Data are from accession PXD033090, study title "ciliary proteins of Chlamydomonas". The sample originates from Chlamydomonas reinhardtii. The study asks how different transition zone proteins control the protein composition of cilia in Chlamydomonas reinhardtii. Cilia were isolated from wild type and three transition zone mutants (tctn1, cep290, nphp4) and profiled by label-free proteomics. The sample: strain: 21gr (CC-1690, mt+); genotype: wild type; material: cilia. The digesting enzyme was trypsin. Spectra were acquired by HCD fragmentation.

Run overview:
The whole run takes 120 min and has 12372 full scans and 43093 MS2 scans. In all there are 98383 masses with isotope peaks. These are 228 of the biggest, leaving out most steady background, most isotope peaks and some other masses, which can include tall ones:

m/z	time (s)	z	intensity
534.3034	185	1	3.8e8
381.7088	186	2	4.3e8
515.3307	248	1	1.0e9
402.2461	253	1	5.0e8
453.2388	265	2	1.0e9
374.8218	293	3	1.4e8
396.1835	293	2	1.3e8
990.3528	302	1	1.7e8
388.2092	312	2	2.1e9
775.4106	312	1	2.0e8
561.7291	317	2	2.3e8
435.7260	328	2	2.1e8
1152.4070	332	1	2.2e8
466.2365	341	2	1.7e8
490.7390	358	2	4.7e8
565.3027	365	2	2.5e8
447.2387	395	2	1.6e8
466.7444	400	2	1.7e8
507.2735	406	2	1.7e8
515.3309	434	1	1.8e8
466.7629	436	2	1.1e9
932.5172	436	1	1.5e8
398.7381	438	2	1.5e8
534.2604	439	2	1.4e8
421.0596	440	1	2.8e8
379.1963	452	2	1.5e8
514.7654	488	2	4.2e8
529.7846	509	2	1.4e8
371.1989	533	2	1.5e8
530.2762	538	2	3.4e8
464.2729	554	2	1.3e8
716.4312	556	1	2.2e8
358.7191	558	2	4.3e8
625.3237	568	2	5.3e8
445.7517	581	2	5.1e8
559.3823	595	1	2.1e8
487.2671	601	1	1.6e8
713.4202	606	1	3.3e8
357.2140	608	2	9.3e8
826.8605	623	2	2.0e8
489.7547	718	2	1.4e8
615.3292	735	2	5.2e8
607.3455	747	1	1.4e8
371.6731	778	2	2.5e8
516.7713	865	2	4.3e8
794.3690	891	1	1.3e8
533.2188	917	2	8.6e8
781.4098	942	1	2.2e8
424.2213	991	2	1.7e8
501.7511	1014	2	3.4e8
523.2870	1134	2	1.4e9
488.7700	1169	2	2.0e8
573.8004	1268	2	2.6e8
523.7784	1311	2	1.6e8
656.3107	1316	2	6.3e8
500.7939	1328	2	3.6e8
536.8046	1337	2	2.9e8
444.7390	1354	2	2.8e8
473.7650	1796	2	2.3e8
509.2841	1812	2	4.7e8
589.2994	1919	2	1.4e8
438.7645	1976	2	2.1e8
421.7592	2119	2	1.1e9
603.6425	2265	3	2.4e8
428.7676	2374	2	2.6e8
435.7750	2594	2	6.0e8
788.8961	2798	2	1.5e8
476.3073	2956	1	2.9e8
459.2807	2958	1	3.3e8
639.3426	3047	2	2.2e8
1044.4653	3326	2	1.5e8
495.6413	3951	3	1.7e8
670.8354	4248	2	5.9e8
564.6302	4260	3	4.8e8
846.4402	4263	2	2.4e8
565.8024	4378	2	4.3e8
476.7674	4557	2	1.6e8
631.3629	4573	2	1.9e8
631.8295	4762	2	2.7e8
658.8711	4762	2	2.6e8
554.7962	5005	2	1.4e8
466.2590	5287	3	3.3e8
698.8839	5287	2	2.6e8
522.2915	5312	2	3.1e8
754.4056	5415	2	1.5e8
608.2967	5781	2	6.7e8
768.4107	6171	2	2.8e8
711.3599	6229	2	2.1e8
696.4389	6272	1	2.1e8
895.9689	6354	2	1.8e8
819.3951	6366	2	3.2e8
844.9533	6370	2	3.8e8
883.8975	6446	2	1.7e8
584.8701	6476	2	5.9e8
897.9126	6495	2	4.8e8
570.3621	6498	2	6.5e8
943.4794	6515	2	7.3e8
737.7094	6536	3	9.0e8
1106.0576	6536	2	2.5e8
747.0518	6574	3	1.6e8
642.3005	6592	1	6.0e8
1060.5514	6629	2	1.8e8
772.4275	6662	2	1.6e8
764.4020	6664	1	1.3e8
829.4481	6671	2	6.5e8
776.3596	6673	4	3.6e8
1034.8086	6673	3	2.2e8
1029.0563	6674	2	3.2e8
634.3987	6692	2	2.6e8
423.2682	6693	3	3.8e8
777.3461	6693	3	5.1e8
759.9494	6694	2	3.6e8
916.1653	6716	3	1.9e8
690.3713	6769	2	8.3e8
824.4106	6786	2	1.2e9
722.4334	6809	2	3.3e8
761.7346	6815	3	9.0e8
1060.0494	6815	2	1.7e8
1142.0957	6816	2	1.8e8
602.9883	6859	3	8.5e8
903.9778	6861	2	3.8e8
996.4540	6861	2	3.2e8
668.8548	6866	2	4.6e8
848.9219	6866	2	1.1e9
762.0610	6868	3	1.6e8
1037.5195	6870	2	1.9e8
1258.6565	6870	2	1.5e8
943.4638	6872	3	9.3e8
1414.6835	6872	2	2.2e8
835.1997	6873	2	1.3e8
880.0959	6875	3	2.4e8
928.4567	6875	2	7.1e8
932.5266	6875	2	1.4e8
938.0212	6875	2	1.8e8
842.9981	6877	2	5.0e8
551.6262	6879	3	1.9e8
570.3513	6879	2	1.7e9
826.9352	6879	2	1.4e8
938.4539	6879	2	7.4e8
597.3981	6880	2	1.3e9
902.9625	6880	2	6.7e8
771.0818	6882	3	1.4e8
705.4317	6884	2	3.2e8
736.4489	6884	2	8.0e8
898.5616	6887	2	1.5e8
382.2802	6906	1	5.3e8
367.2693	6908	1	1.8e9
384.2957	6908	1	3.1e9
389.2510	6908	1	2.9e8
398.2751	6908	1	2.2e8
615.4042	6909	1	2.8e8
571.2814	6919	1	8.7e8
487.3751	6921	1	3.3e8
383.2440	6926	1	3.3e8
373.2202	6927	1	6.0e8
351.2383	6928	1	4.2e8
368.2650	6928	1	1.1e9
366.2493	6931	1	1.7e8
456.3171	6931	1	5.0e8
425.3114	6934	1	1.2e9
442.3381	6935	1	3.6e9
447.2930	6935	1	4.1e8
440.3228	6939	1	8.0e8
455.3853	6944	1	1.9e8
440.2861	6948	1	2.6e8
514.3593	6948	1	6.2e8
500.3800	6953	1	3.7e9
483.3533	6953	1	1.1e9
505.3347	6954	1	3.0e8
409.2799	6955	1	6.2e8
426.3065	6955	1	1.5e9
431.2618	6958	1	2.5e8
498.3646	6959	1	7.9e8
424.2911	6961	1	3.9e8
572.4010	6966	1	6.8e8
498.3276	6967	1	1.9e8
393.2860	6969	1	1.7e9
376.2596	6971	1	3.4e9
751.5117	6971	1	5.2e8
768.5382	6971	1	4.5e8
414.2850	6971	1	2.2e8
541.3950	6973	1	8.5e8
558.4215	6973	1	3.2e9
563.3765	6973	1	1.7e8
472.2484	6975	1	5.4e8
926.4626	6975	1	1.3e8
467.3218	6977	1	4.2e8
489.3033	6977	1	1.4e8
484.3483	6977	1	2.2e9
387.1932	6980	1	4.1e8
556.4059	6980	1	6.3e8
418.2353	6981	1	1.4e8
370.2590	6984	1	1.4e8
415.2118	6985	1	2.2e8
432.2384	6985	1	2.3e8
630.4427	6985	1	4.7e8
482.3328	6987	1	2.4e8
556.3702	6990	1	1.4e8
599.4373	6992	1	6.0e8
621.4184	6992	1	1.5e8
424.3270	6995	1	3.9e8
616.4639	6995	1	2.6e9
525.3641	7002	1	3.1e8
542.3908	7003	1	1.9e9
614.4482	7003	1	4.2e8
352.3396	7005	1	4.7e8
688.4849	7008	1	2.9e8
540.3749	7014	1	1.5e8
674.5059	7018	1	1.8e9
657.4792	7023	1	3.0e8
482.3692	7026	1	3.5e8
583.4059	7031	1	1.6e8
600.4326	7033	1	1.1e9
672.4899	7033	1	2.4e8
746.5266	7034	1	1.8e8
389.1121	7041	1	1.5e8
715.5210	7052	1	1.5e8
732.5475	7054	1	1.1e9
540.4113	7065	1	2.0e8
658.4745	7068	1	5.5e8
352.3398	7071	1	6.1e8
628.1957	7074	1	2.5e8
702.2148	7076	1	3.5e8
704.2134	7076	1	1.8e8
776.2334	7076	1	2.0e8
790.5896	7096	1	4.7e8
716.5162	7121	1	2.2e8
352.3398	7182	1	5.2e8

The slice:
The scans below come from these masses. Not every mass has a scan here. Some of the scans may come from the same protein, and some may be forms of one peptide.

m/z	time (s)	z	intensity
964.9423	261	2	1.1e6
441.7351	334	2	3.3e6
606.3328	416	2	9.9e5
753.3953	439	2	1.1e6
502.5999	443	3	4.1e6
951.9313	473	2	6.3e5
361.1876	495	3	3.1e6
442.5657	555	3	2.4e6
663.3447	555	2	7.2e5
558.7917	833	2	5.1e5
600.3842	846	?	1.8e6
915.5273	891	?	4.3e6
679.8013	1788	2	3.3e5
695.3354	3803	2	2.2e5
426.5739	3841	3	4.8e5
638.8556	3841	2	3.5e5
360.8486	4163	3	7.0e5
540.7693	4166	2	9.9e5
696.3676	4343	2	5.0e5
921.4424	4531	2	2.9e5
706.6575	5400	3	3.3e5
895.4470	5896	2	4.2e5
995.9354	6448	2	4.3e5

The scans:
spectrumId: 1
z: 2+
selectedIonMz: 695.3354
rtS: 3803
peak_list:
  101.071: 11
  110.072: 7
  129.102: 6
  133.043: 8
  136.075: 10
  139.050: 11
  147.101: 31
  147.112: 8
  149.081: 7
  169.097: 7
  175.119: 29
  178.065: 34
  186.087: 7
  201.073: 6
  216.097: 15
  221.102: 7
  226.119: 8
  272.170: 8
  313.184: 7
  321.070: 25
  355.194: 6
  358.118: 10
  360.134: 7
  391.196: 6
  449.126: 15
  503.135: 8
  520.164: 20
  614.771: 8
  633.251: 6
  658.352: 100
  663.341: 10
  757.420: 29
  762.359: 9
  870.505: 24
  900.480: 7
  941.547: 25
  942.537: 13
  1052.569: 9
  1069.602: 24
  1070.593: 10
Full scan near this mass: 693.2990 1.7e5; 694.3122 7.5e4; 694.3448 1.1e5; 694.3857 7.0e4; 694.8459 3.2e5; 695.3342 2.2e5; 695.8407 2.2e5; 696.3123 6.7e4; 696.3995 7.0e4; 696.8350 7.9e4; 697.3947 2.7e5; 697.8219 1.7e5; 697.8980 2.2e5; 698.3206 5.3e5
First choice: C[Carbamidomethyl]C[Carbamidomethyl]QALVPGISER
Match confidence: 99%
Ion assignments: 101.071 imm. Q, 133.043 a1, 175.119 y1, 321.070 b2, 360.134 int(C[Carbamidomethyl]QA), 391.196 y3, 449.126 b3, 503.135 b4-17, 520.164 b4, 633.251 b5, 658.352 y6, 757.420 y7, 870.505 y8, 941.547 y9, 1052.569 y10-17, 1069.602 y10

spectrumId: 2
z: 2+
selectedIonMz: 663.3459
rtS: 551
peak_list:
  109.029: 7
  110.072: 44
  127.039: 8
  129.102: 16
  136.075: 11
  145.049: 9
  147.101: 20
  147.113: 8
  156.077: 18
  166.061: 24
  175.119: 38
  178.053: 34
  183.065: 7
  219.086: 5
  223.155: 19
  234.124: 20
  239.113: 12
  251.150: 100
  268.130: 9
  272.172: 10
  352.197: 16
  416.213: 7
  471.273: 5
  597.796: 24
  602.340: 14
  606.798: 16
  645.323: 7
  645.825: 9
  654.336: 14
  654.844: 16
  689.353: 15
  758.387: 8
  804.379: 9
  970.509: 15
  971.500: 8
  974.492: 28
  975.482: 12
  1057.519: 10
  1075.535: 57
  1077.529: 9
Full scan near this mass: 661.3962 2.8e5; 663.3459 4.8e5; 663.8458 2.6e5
First choice: LHTGLDAAEKDR
Match confidence: 99%
Ion assignments: 110.072 imm. H, 175.119 y1, 223.155 a2, 239.113 int(HT), 251.150 b2, 352.197 b3, 597.796 y11-18^2, 606.798 y11^2, 654.336 parent-18^2, 654.844 parent-18^2+i, 689.353 y6, 804.379 y7, 974.492 y9, 1057.519 y10-18, 1075.535 y10

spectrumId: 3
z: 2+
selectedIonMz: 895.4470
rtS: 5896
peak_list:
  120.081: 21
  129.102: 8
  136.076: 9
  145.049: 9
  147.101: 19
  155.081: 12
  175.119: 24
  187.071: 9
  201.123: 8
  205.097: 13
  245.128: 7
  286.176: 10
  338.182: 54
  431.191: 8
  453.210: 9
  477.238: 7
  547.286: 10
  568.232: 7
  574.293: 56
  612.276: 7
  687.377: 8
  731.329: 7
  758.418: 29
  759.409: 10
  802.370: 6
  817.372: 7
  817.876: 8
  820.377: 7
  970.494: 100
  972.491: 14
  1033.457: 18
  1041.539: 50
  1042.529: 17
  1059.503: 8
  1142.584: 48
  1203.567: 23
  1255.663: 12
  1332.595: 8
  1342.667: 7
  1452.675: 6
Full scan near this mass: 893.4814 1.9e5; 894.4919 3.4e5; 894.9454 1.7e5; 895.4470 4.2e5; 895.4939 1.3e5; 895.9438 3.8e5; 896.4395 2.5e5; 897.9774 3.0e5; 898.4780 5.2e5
First choice: FGEGGSLTAPDALPSAGSR
Match confidence: 90%
Ion assignments: 120.081 imm. F, 175.119 y1, 187.071 int(GE), 201.123 int(SL), 205.097 b2, 245.128 y2-17, 286.176 int(LTA), 477.238 y5, 574.293 y6, 687.377 y7, 731.329 b8-18, 758.418 y8, 802.370 b9-18, 820.377 b9, 970.494 y10, 1041.539 y11, 1142.584 y12, 1255.663 y13

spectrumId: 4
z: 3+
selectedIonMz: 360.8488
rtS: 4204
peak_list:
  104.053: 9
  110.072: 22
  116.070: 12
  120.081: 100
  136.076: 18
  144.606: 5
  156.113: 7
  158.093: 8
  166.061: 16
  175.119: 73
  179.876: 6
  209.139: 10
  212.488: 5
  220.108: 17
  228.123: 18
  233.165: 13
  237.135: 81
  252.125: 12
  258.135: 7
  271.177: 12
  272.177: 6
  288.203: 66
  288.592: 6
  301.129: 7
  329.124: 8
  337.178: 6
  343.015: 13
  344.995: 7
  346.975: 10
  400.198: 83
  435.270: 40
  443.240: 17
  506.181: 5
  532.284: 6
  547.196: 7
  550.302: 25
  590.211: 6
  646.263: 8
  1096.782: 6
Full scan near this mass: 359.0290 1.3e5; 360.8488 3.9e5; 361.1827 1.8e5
First choice: VHYMDFIR
Match confidence: 99%
Ion assignments: 104.053 imm. M, 110.072 imm. H, 120.081 imm. F, 136.076 imm. Y, 144.606 y2^2, 158.093 y1-17, 175.119 y1, 209.139 a2, 237.135 b2, 271.177 y2-17, 288.203 y2, 301.129 int(HY), 400.198 b3, 435.270 y3, 532.284 y4-18, 547.196 int(HYMD), 550.302 y4, 646.263 b5

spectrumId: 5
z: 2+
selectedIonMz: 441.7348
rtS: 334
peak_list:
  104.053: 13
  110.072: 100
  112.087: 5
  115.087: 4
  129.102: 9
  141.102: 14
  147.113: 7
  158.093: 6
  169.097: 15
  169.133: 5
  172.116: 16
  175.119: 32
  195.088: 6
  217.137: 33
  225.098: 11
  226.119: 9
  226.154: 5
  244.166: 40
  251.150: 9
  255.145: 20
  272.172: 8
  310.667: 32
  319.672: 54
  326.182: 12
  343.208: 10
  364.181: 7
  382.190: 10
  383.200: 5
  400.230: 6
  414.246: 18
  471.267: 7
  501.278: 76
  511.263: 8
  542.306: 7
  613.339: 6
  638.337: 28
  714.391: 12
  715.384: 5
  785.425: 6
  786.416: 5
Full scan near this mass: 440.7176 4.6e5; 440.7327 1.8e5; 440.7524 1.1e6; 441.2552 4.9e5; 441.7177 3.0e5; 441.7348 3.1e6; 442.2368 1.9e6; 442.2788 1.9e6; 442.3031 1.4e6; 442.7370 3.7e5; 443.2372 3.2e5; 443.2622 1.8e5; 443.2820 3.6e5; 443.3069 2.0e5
First choice: MLHSAPAR
Match confidence: 98%
Ion assignments: 104.053 imm. M, 110.072 imm. H, 112.087 imm. R-17, 141.102 int(AP-28), 158.093 y1-17, 169.097 int(AP), 175.119 y1, 217.137 a2, 225.098 int(HS), 251.150 int(LH), 310.667 y6-18^2, 319.672 y6^2, 326.182 y3-17, 343.208 y3, 364.181 b3-18, 382.190 b3, 414.246 y4, 501.278 y5, 638.337 y6

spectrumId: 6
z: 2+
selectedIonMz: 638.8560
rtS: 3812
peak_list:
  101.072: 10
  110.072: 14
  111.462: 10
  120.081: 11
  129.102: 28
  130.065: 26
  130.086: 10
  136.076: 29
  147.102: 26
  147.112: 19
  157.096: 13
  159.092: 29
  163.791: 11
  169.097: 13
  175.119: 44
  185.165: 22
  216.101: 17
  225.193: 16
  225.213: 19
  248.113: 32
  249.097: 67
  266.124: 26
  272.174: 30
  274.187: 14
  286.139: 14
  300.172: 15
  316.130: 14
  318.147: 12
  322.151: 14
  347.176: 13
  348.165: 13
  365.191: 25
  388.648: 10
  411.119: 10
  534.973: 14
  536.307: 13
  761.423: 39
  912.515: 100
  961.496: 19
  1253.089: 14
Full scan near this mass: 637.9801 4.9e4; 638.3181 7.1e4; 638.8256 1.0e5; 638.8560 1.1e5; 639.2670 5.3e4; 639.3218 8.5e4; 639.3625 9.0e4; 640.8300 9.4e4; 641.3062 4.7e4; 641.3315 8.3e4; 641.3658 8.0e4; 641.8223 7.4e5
First choice: QHVPGLLEEVR
Match confidence: 90%
Ion assignments: 101.072 a1, 110.072 imm. H, 175.119 y1, 248.113 b2-18, 249.097 b2-17, 266.124 b2, 274.187 y2, 348.165 b3-17, 365.191 b3, 912.515 y8

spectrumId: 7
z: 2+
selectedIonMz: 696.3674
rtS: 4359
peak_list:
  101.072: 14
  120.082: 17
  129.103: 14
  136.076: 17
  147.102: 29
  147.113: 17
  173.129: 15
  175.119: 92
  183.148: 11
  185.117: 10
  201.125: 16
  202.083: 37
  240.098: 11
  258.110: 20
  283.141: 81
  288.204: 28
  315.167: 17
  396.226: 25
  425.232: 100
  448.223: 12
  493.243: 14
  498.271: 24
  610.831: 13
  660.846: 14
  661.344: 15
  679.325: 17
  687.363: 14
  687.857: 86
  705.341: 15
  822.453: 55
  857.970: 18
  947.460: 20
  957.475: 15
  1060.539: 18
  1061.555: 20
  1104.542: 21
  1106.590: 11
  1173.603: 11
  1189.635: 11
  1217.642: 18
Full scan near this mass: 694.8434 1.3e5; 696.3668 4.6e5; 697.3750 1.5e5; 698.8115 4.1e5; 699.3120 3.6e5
First choice: NSLIDREEFIR
Match confidence: 98%
Ion assignments: 120.082 imm. F, 173.129 int(SL-28), 175.119 y1, 201.125 int(SL), 202.083 b2, 288.204 y2, 315.167 b3, 425.232 y6^2, 687.363 parent-18^2, 687.857 parent-17^2, 947.460 y7-17, 957.475 b8, 1060.539 y8-17, 1104.542 b9

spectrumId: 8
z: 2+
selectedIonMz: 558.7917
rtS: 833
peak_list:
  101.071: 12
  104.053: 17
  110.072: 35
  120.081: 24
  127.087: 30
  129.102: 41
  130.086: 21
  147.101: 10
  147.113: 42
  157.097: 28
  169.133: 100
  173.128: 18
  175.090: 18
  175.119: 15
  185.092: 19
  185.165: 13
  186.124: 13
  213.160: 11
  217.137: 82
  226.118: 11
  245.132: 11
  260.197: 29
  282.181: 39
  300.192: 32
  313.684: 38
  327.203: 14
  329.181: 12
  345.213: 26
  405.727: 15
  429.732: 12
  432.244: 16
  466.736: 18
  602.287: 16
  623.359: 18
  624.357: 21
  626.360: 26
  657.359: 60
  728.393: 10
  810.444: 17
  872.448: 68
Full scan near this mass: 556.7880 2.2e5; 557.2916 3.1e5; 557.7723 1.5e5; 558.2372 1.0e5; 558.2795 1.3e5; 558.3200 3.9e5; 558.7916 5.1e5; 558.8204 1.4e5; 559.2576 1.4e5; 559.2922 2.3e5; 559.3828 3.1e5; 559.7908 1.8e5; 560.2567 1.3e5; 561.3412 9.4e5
First choice: LMGSAPQSPTK
Match confidence: 99%
Ion assignments: 101.071 imm. Q, 104.053 imm. M, 129.102 y1-18, 130.086 y1-17, 147.113 y1, 217.137 a2, 245.132 b2, 327.203 y3-18, 329.181 y6^2, 345.213 y3, 432.244 y4, 657.359 y6, 728.393 y7, 872.448 y9

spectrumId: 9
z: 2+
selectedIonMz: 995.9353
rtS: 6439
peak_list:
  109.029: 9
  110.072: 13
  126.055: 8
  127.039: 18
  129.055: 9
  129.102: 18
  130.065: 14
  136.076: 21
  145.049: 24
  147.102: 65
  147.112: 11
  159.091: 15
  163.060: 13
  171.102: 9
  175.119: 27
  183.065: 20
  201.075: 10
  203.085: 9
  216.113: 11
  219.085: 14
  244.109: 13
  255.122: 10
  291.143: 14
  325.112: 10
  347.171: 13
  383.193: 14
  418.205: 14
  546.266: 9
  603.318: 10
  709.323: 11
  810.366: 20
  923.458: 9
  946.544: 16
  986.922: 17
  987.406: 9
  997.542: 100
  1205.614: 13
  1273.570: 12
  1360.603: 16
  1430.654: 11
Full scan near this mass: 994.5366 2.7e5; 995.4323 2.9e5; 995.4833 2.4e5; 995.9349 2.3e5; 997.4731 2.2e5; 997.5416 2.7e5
First choice: GWGSGDASSDFLTYQGADR at M+1
Match confidence: 90%
Ion assignments: 136.076 imm. Y, 159.091 imm. W, 175.119 y1, 216.113 a2, 244.109 b2, 418.205 y4, 546.266 y5, 709.323 y6, 810.366 y7, 923.458 y8, 986.922 parent-17^2, 1430.654 y13

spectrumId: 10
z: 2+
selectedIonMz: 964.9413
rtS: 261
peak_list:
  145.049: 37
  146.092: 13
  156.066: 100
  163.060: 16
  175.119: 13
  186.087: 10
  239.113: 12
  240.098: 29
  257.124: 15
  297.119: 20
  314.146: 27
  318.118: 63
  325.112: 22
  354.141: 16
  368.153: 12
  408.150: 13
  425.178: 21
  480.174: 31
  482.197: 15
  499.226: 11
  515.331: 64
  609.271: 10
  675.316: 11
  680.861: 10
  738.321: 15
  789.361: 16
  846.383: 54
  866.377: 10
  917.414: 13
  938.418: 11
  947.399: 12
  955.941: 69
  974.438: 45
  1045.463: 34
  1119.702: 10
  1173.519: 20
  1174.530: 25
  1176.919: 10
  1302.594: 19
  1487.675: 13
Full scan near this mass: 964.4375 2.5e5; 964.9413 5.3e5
First choice: QQGQGQQQAGAGGGGGGGGGGTR at M+1
Match confidence: 85%
Not ruled out: QQGQGQQQ[Deamidated]AGAGGGGGGGGGGTR (10%)
Ion assignments under the best match: 175.119 y1, 186.087 int(QG), 239.113 b2-18, 240.098 b2-17, 257.124 b2, 297.119 b3-17, 314.146 b3, 425.178 b4-17, 482.197 b5-17, 499.226 b5, 609.271 b6-18, 675.316 y9, 738.321 b7-17, 789.361 y11, 846.383 y12, 866.377 b8-17, 917.414 y13, 955.941 parent-17^2, 974.438 y14, 1045.463 y15, 1173.519 y16, 1174.530 y16+i

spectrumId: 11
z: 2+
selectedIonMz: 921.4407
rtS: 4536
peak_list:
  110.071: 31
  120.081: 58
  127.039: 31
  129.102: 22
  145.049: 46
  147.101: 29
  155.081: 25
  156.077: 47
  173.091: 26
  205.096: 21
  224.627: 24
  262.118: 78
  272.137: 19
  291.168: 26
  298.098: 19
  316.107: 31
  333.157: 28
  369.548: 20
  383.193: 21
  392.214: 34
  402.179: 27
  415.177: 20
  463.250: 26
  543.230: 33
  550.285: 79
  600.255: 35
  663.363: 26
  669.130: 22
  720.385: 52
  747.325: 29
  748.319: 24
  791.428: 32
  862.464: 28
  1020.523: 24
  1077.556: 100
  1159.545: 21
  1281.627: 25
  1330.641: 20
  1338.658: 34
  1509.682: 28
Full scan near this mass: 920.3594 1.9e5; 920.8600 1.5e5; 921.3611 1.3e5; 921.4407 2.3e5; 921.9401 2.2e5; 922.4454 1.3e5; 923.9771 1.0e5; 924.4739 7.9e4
First choice: FGGAGGGGGFGGTAAGLSATGSK
Match confidence: 99%
Ion assignments: 120.081 imm. F, 129.102 y1-18, 155.081 int(TA-18), 173.091 int(TA), 205.096 b2, 262.118 b3, 291.168 y3, 333.157 b4, 392.214 y4, 463.250 y5, 543.230 b8-18, 550.285 y6, 600.255 b9-18, 663.363 y7, 720.385 y8, 747.325 b10-18, 791.428 y9, 862.464 y10, 1020.523 y12, 1077.556 y13, 1281.627 y15, 1338.658 y16

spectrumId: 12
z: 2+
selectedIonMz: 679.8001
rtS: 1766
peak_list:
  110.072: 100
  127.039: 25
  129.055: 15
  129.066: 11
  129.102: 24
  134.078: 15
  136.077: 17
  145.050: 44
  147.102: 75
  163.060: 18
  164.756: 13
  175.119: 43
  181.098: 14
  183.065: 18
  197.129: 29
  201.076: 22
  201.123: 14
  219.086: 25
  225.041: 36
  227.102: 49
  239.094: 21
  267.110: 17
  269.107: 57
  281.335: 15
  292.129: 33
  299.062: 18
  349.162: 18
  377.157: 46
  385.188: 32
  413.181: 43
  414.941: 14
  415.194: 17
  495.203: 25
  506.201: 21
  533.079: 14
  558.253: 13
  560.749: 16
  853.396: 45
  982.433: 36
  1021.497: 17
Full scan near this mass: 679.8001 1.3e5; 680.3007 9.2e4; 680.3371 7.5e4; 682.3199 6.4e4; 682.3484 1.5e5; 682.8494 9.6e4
First choice: [Gln->pyro-Glu]-QQHEGGSC[Carbamidomethyl]IFGR
Match confidence: 55%
Ion assignments: 110.072 imm. H, 175.119 y1, 349.162 a3, 377.157 b3, 506.201 b4, 853.396 y8, 982.433 y9

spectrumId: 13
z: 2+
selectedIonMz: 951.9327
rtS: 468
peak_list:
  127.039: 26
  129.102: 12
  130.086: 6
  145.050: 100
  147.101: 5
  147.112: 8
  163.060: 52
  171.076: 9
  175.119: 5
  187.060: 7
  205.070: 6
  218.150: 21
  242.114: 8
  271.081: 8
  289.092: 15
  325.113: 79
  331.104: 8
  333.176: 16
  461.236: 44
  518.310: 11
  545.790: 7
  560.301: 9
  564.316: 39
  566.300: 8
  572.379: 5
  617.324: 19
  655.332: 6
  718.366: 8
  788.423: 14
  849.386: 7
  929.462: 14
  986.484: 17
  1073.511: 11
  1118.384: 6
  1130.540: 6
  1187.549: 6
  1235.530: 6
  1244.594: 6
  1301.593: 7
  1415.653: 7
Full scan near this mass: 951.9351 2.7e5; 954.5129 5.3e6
First choice: STAGGGGGGGGGGSGPNTGVGADAK
Match confidence: 99%
Ion assignments: 129.102 y1-18, 130.086 y1-17, 147.112 y1, 171.076 b2-18, 218.150 y2, 242.114 b3-18, 333.176 y3, 461.236 y5, 560.301 y6, 617.324 y7, 718.366 y8, 849.386 y23-17^2, 929.462 y10, 986.484 y11, 1073.511 y12, 1130.540 y13, 1187.549 y14, 1244.594 y15, 1301.593 y16, 1415.653 y18

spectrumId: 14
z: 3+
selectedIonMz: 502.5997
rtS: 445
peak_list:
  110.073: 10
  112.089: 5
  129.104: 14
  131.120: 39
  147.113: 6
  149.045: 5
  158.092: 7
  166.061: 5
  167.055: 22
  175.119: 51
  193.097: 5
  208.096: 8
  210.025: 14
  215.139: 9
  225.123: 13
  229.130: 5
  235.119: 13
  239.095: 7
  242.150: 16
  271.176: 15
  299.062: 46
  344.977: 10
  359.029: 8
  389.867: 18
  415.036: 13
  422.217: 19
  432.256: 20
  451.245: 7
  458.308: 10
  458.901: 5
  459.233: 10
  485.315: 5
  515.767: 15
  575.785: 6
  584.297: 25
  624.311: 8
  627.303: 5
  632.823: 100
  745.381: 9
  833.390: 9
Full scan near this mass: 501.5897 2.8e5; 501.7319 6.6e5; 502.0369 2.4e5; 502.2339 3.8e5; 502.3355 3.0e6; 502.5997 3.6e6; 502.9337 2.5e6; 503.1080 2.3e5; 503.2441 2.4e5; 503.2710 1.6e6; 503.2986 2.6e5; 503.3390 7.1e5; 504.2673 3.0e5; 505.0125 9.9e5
First choice: LQPHERPTDSVAR
Match confidence: 99%
Ion assignments: 110.073 imm. H, 158.092 y1-17, 175.119 y1, 225.123 b2-17, 229.130 y2-17, 235.119 int(PH), 242.150 b2, 389.867 y10^3, 422.217 y11^3, 432.256 y4, 451.245 y8^2, 459.233 b4-17, 515.767 y9^2, 575.785 y10-17^2, 584.297 y10^2, 624.311 y11-17^2, 632.823 y11^2, 745.381 y7

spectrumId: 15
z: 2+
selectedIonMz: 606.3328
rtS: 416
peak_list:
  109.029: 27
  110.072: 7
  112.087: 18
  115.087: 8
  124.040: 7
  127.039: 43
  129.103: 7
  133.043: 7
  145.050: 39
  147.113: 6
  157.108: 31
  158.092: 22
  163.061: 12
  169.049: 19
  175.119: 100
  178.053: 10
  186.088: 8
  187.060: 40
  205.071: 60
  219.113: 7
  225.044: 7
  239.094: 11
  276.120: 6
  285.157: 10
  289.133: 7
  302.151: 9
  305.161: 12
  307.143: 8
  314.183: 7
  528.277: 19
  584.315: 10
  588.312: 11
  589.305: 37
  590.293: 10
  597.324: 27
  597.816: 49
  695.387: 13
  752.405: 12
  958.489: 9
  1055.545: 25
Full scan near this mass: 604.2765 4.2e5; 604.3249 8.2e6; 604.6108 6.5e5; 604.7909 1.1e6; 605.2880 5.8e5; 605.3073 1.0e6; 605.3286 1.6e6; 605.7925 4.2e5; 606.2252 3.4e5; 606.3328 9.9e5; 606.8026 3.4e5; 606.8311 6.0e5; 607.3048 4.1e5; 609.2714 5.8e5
First choice: RPPTVTGPSGSR
Match confidence: 90%
Ion assignments: 112.087 imm. R-17, 157.108 y1-18, 158.092 y1-17, 175.119 y1, 302.151 y3-17, 528.277 y11^2, 597.324 parent-18^2, 597.816 parent-17^2, 958.489 y10, 1055.545 y11

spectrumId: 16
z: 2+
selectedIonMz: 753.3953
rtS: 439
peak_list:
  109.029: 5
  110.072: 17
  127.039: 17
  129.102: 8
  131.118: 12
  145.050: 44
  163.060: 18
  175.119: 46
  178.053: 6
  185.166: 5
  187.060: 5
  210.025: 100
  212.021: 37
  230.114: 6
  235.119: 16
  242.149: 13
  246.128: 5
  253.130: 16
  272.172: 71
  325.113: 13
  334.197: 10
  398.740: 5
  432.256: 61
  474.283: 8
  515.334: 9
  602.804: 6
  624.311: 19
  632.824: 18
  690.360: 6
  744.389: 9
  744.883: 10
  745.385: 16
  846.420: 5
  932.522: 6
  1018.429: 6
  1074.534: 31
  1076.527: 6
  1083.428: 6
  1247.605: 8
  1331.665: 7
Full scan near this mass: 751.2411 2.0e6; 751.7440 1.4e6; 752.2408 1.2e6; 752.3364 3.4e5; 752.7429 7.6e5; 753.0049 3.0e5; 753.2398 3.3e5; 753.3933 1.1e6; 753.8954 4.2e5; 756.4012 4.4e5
Same neutral mass as scan 14, at another charge and at about the same time. The peaks in common include that scan's b2, y1, y4, y7 and y11^2.
First choice: LQPHERPTDSVAR
Match confidence: 90%
Ion assignments: 110.072 imm. H, 175.119 y1, 242.149 b2, 432.256 y4, 624.311 y11-17^2, 632.824 y11^2, 744.389 parent-18^2, 744.883 parent-17^2, 745.385 y7, 1074.534 b9, 1247.605 y11-17, 1331.665 b12

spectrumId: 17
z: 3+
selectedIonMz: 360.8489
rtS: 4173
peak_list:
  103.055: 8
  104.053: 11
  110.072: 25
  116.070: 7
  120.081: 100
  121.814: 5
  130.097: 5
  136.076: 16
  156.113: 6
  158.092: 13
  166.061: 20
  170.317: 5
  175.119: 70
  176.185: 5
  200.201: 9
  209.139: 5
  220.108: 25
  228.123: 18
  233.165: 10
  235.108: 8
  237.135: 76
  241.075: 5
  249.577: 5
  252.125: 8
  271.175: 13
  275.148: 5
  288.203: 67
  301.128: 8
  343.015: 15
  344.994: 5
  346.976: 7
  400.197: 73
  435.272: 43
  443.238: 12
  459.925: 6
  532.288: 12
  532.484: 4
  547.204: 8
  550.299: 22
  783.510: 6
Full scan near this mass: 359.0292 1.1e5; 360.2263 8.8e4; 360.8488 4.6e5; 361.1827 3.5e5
Same precursor as scan 4. The peaks in common include that scan's b2, b3, y1, y2, y3 and y4.
First choice: VHYMDFIR
Match confidence: 99%
Ion assignments: 104.053 imm. M, 110.072 imm. H, 120.081 imm. F, 136.076 imm. Y, 158.092 y1-17, 175.119 y1, 209.139 a2, 237.135 b2, 271.175 y2-17, 288.203 y2, 301.128 int(HY), 400.197 b3, 435.272 y3, 532.288 y4-18, 550.299 y4

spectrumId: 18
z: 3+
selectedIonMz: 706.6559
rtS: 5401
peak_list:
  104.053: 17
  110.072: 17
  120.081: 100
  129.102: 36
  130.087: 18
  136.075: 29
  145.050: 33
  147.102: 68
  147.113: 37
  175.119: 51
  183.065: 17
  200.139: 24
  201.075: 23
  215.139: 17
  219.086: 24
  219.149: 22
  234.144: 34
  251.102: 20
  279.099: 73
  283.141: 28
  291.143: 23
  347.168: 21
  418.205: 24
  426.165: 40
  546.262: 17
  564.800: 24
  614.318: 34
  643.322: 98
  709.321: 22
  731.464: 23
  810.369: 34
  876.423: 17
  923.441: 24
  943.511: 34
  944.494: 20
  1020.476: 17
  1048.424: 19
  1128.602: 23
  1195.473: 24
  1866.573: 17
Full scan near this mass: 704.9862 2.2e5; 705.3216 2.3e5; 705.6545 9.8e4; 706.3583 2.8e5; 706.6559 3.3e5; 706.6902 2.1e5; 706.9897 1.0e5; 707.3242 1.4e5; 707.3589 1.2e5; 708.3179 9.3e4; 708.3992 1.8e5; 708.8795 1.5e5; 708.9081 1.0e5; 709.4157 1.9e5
First choice: KGWGSGDASSDFLTYQGADR
Match confidence: 90%
Ion assignments: 120.081 imm. F, 136.075 imm. Y, 175.119 y1, 418.205 y4, 546.262 y5, 709.321 y6, 810.369 y7, 923.441 y8, 1048.424 b11, 1195.473 b12

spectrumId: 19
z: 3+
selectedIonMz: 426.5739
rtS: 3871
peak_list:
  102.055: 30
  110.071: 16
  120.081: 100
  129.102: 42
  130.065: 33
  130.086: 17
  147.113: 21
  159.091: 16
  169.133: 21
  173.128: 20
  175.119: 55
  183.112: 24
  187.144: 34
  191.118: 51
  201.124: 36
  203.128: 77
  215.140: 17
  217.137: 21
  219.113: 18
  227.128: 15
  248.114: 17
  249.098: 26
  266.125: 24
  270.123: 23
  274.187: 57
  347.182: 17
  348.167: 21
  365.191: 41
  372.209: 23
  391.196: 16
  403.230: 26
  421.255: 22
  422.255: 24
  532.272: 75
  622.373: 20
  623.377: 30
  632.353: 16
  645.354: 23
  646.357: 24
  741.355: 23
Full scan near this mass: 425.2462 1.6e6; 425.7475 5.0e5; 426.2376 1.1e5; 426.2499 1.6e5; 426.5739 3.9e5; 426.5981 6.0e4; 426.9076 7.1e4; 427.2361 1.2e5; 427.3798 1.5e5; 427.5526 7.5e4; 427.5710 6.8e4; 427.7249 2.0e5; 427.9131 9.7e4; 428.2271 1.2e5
First choice: QHVPGLLEEVR at M+1
Match confidence: 99%
Ion assignments: 102.055 imm. E, 110.071 imm. H, 175.119 y1, 248.114 b2-18, 249.098 b2-17, 266.125 b2, 274.187 y2, 347.182 b3-18, 348.167 b3-17, 365.191 b3, 403.230 y3, 532.272 y4, 632.353 b6, 645.354 y5, 646.357 y5+i

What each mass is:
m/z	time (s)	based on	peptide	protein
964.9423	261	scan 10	QQGQGQQQAGAGGGGGGGGGGTR at M+1	Uncharacterized protein (A0A2K3DUC2)
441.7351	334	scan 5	MLHSAPAR	EF-hand domain-containing protein (A8HNF2)
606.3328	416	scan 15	RPPTVTGPSGSR	Uncharacterized protein (A0A2K3DUC2)
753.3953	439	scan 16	LQPHERPTDSVAR	EF-hand domain-containing protein (A8HNF2)
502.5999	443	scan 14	LQPHERPTDSVAR	EF-hand domain-containing protein (A8HNF2)
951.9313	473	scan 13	STAGGGGGGGGGGSGPNTGVGADAK	Uncharacterized protein (A0A2K3CW18)
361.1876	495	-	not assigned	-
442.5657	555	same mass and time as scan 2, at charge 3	LHTGLDAAEKDR	EF-hand domain-containing protein (A8HNF2)
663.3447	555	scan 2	LHTGLDAAEKDR	EF-hand domain-containing protein (A8HNF2)
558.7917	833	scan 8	LMGSAPQSPTK	Uncharacterized protein (A0A2K3DUC2)
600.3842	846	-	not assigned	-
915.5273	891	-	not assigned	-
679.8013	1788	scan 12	[Gln->pyro-Glu]-QQHEGGSC[Carbamidomethyl]IFGR (uncertain)	EF-hand domain-containing protein (A8HNF2), if the peptide is right
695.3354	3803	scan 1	C[Carbamidomethyl]C[Carbamidomethyl]QALVPGISER	EF-hand domain-containing protein (A8HNF2)
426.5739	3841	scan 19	QHVPGLLEEVR at M+1	EF-hand domain-containing protein (A8HNF2)
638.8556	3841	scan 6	QHVPGLLEEVR	EF-hand domain-containing protein (A8HNF2)
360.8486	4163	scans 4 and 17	VHYMDFIR	EF-hand domain-containing protein (A8HNF2)
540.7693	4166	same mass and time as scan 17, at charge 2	VHYMDFIR	EF-hand domain-containing protein (A8HNF2)
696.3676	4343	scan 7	NSLIDREEFIR	EF-hand domain-containing protein (A8HNF2)
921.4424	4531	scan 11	FGGAGGGGGFGGTAAGLSATGSK	EF-hand domain-containing protein (A8HNF2)
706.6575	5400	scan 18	KGWGSGDASSDFLTYQGADR	EF-hand domain-containing protein (A8HNF2)
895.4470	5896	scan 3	FGEGGSLTAPDALPSAGSR	EF-hand domain-containing protein (A8HNF2)
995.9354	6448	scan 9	GWGSGDASSDFLTYQGADR at M+1	EF-hand domain-containing protein (A8HNF2)

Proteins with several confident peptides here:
- Scans 1, 2, 3, 4, 5, 6, 7, 9, 11, 14, 16, 17, 18 and 19: 11 peptides of EF-hand domain-containing protein (CHLRE_01g051050v5, A8HNF2). These scans cover residues 52-64, 117-128, 141-148, 191-201, 241-251, 375-386, 422-429, 442-460, 583-605 and 648-667 of its 758 residues. Scan 12 may belong here too.
- Scans 8, 10 and 15: 3 peptides of Uncharacterized protein (CHLRE_04g222550v5, A0A2K3DUC2). These scans cover residues 140-162 and 1752-1774 of its 2246 residues.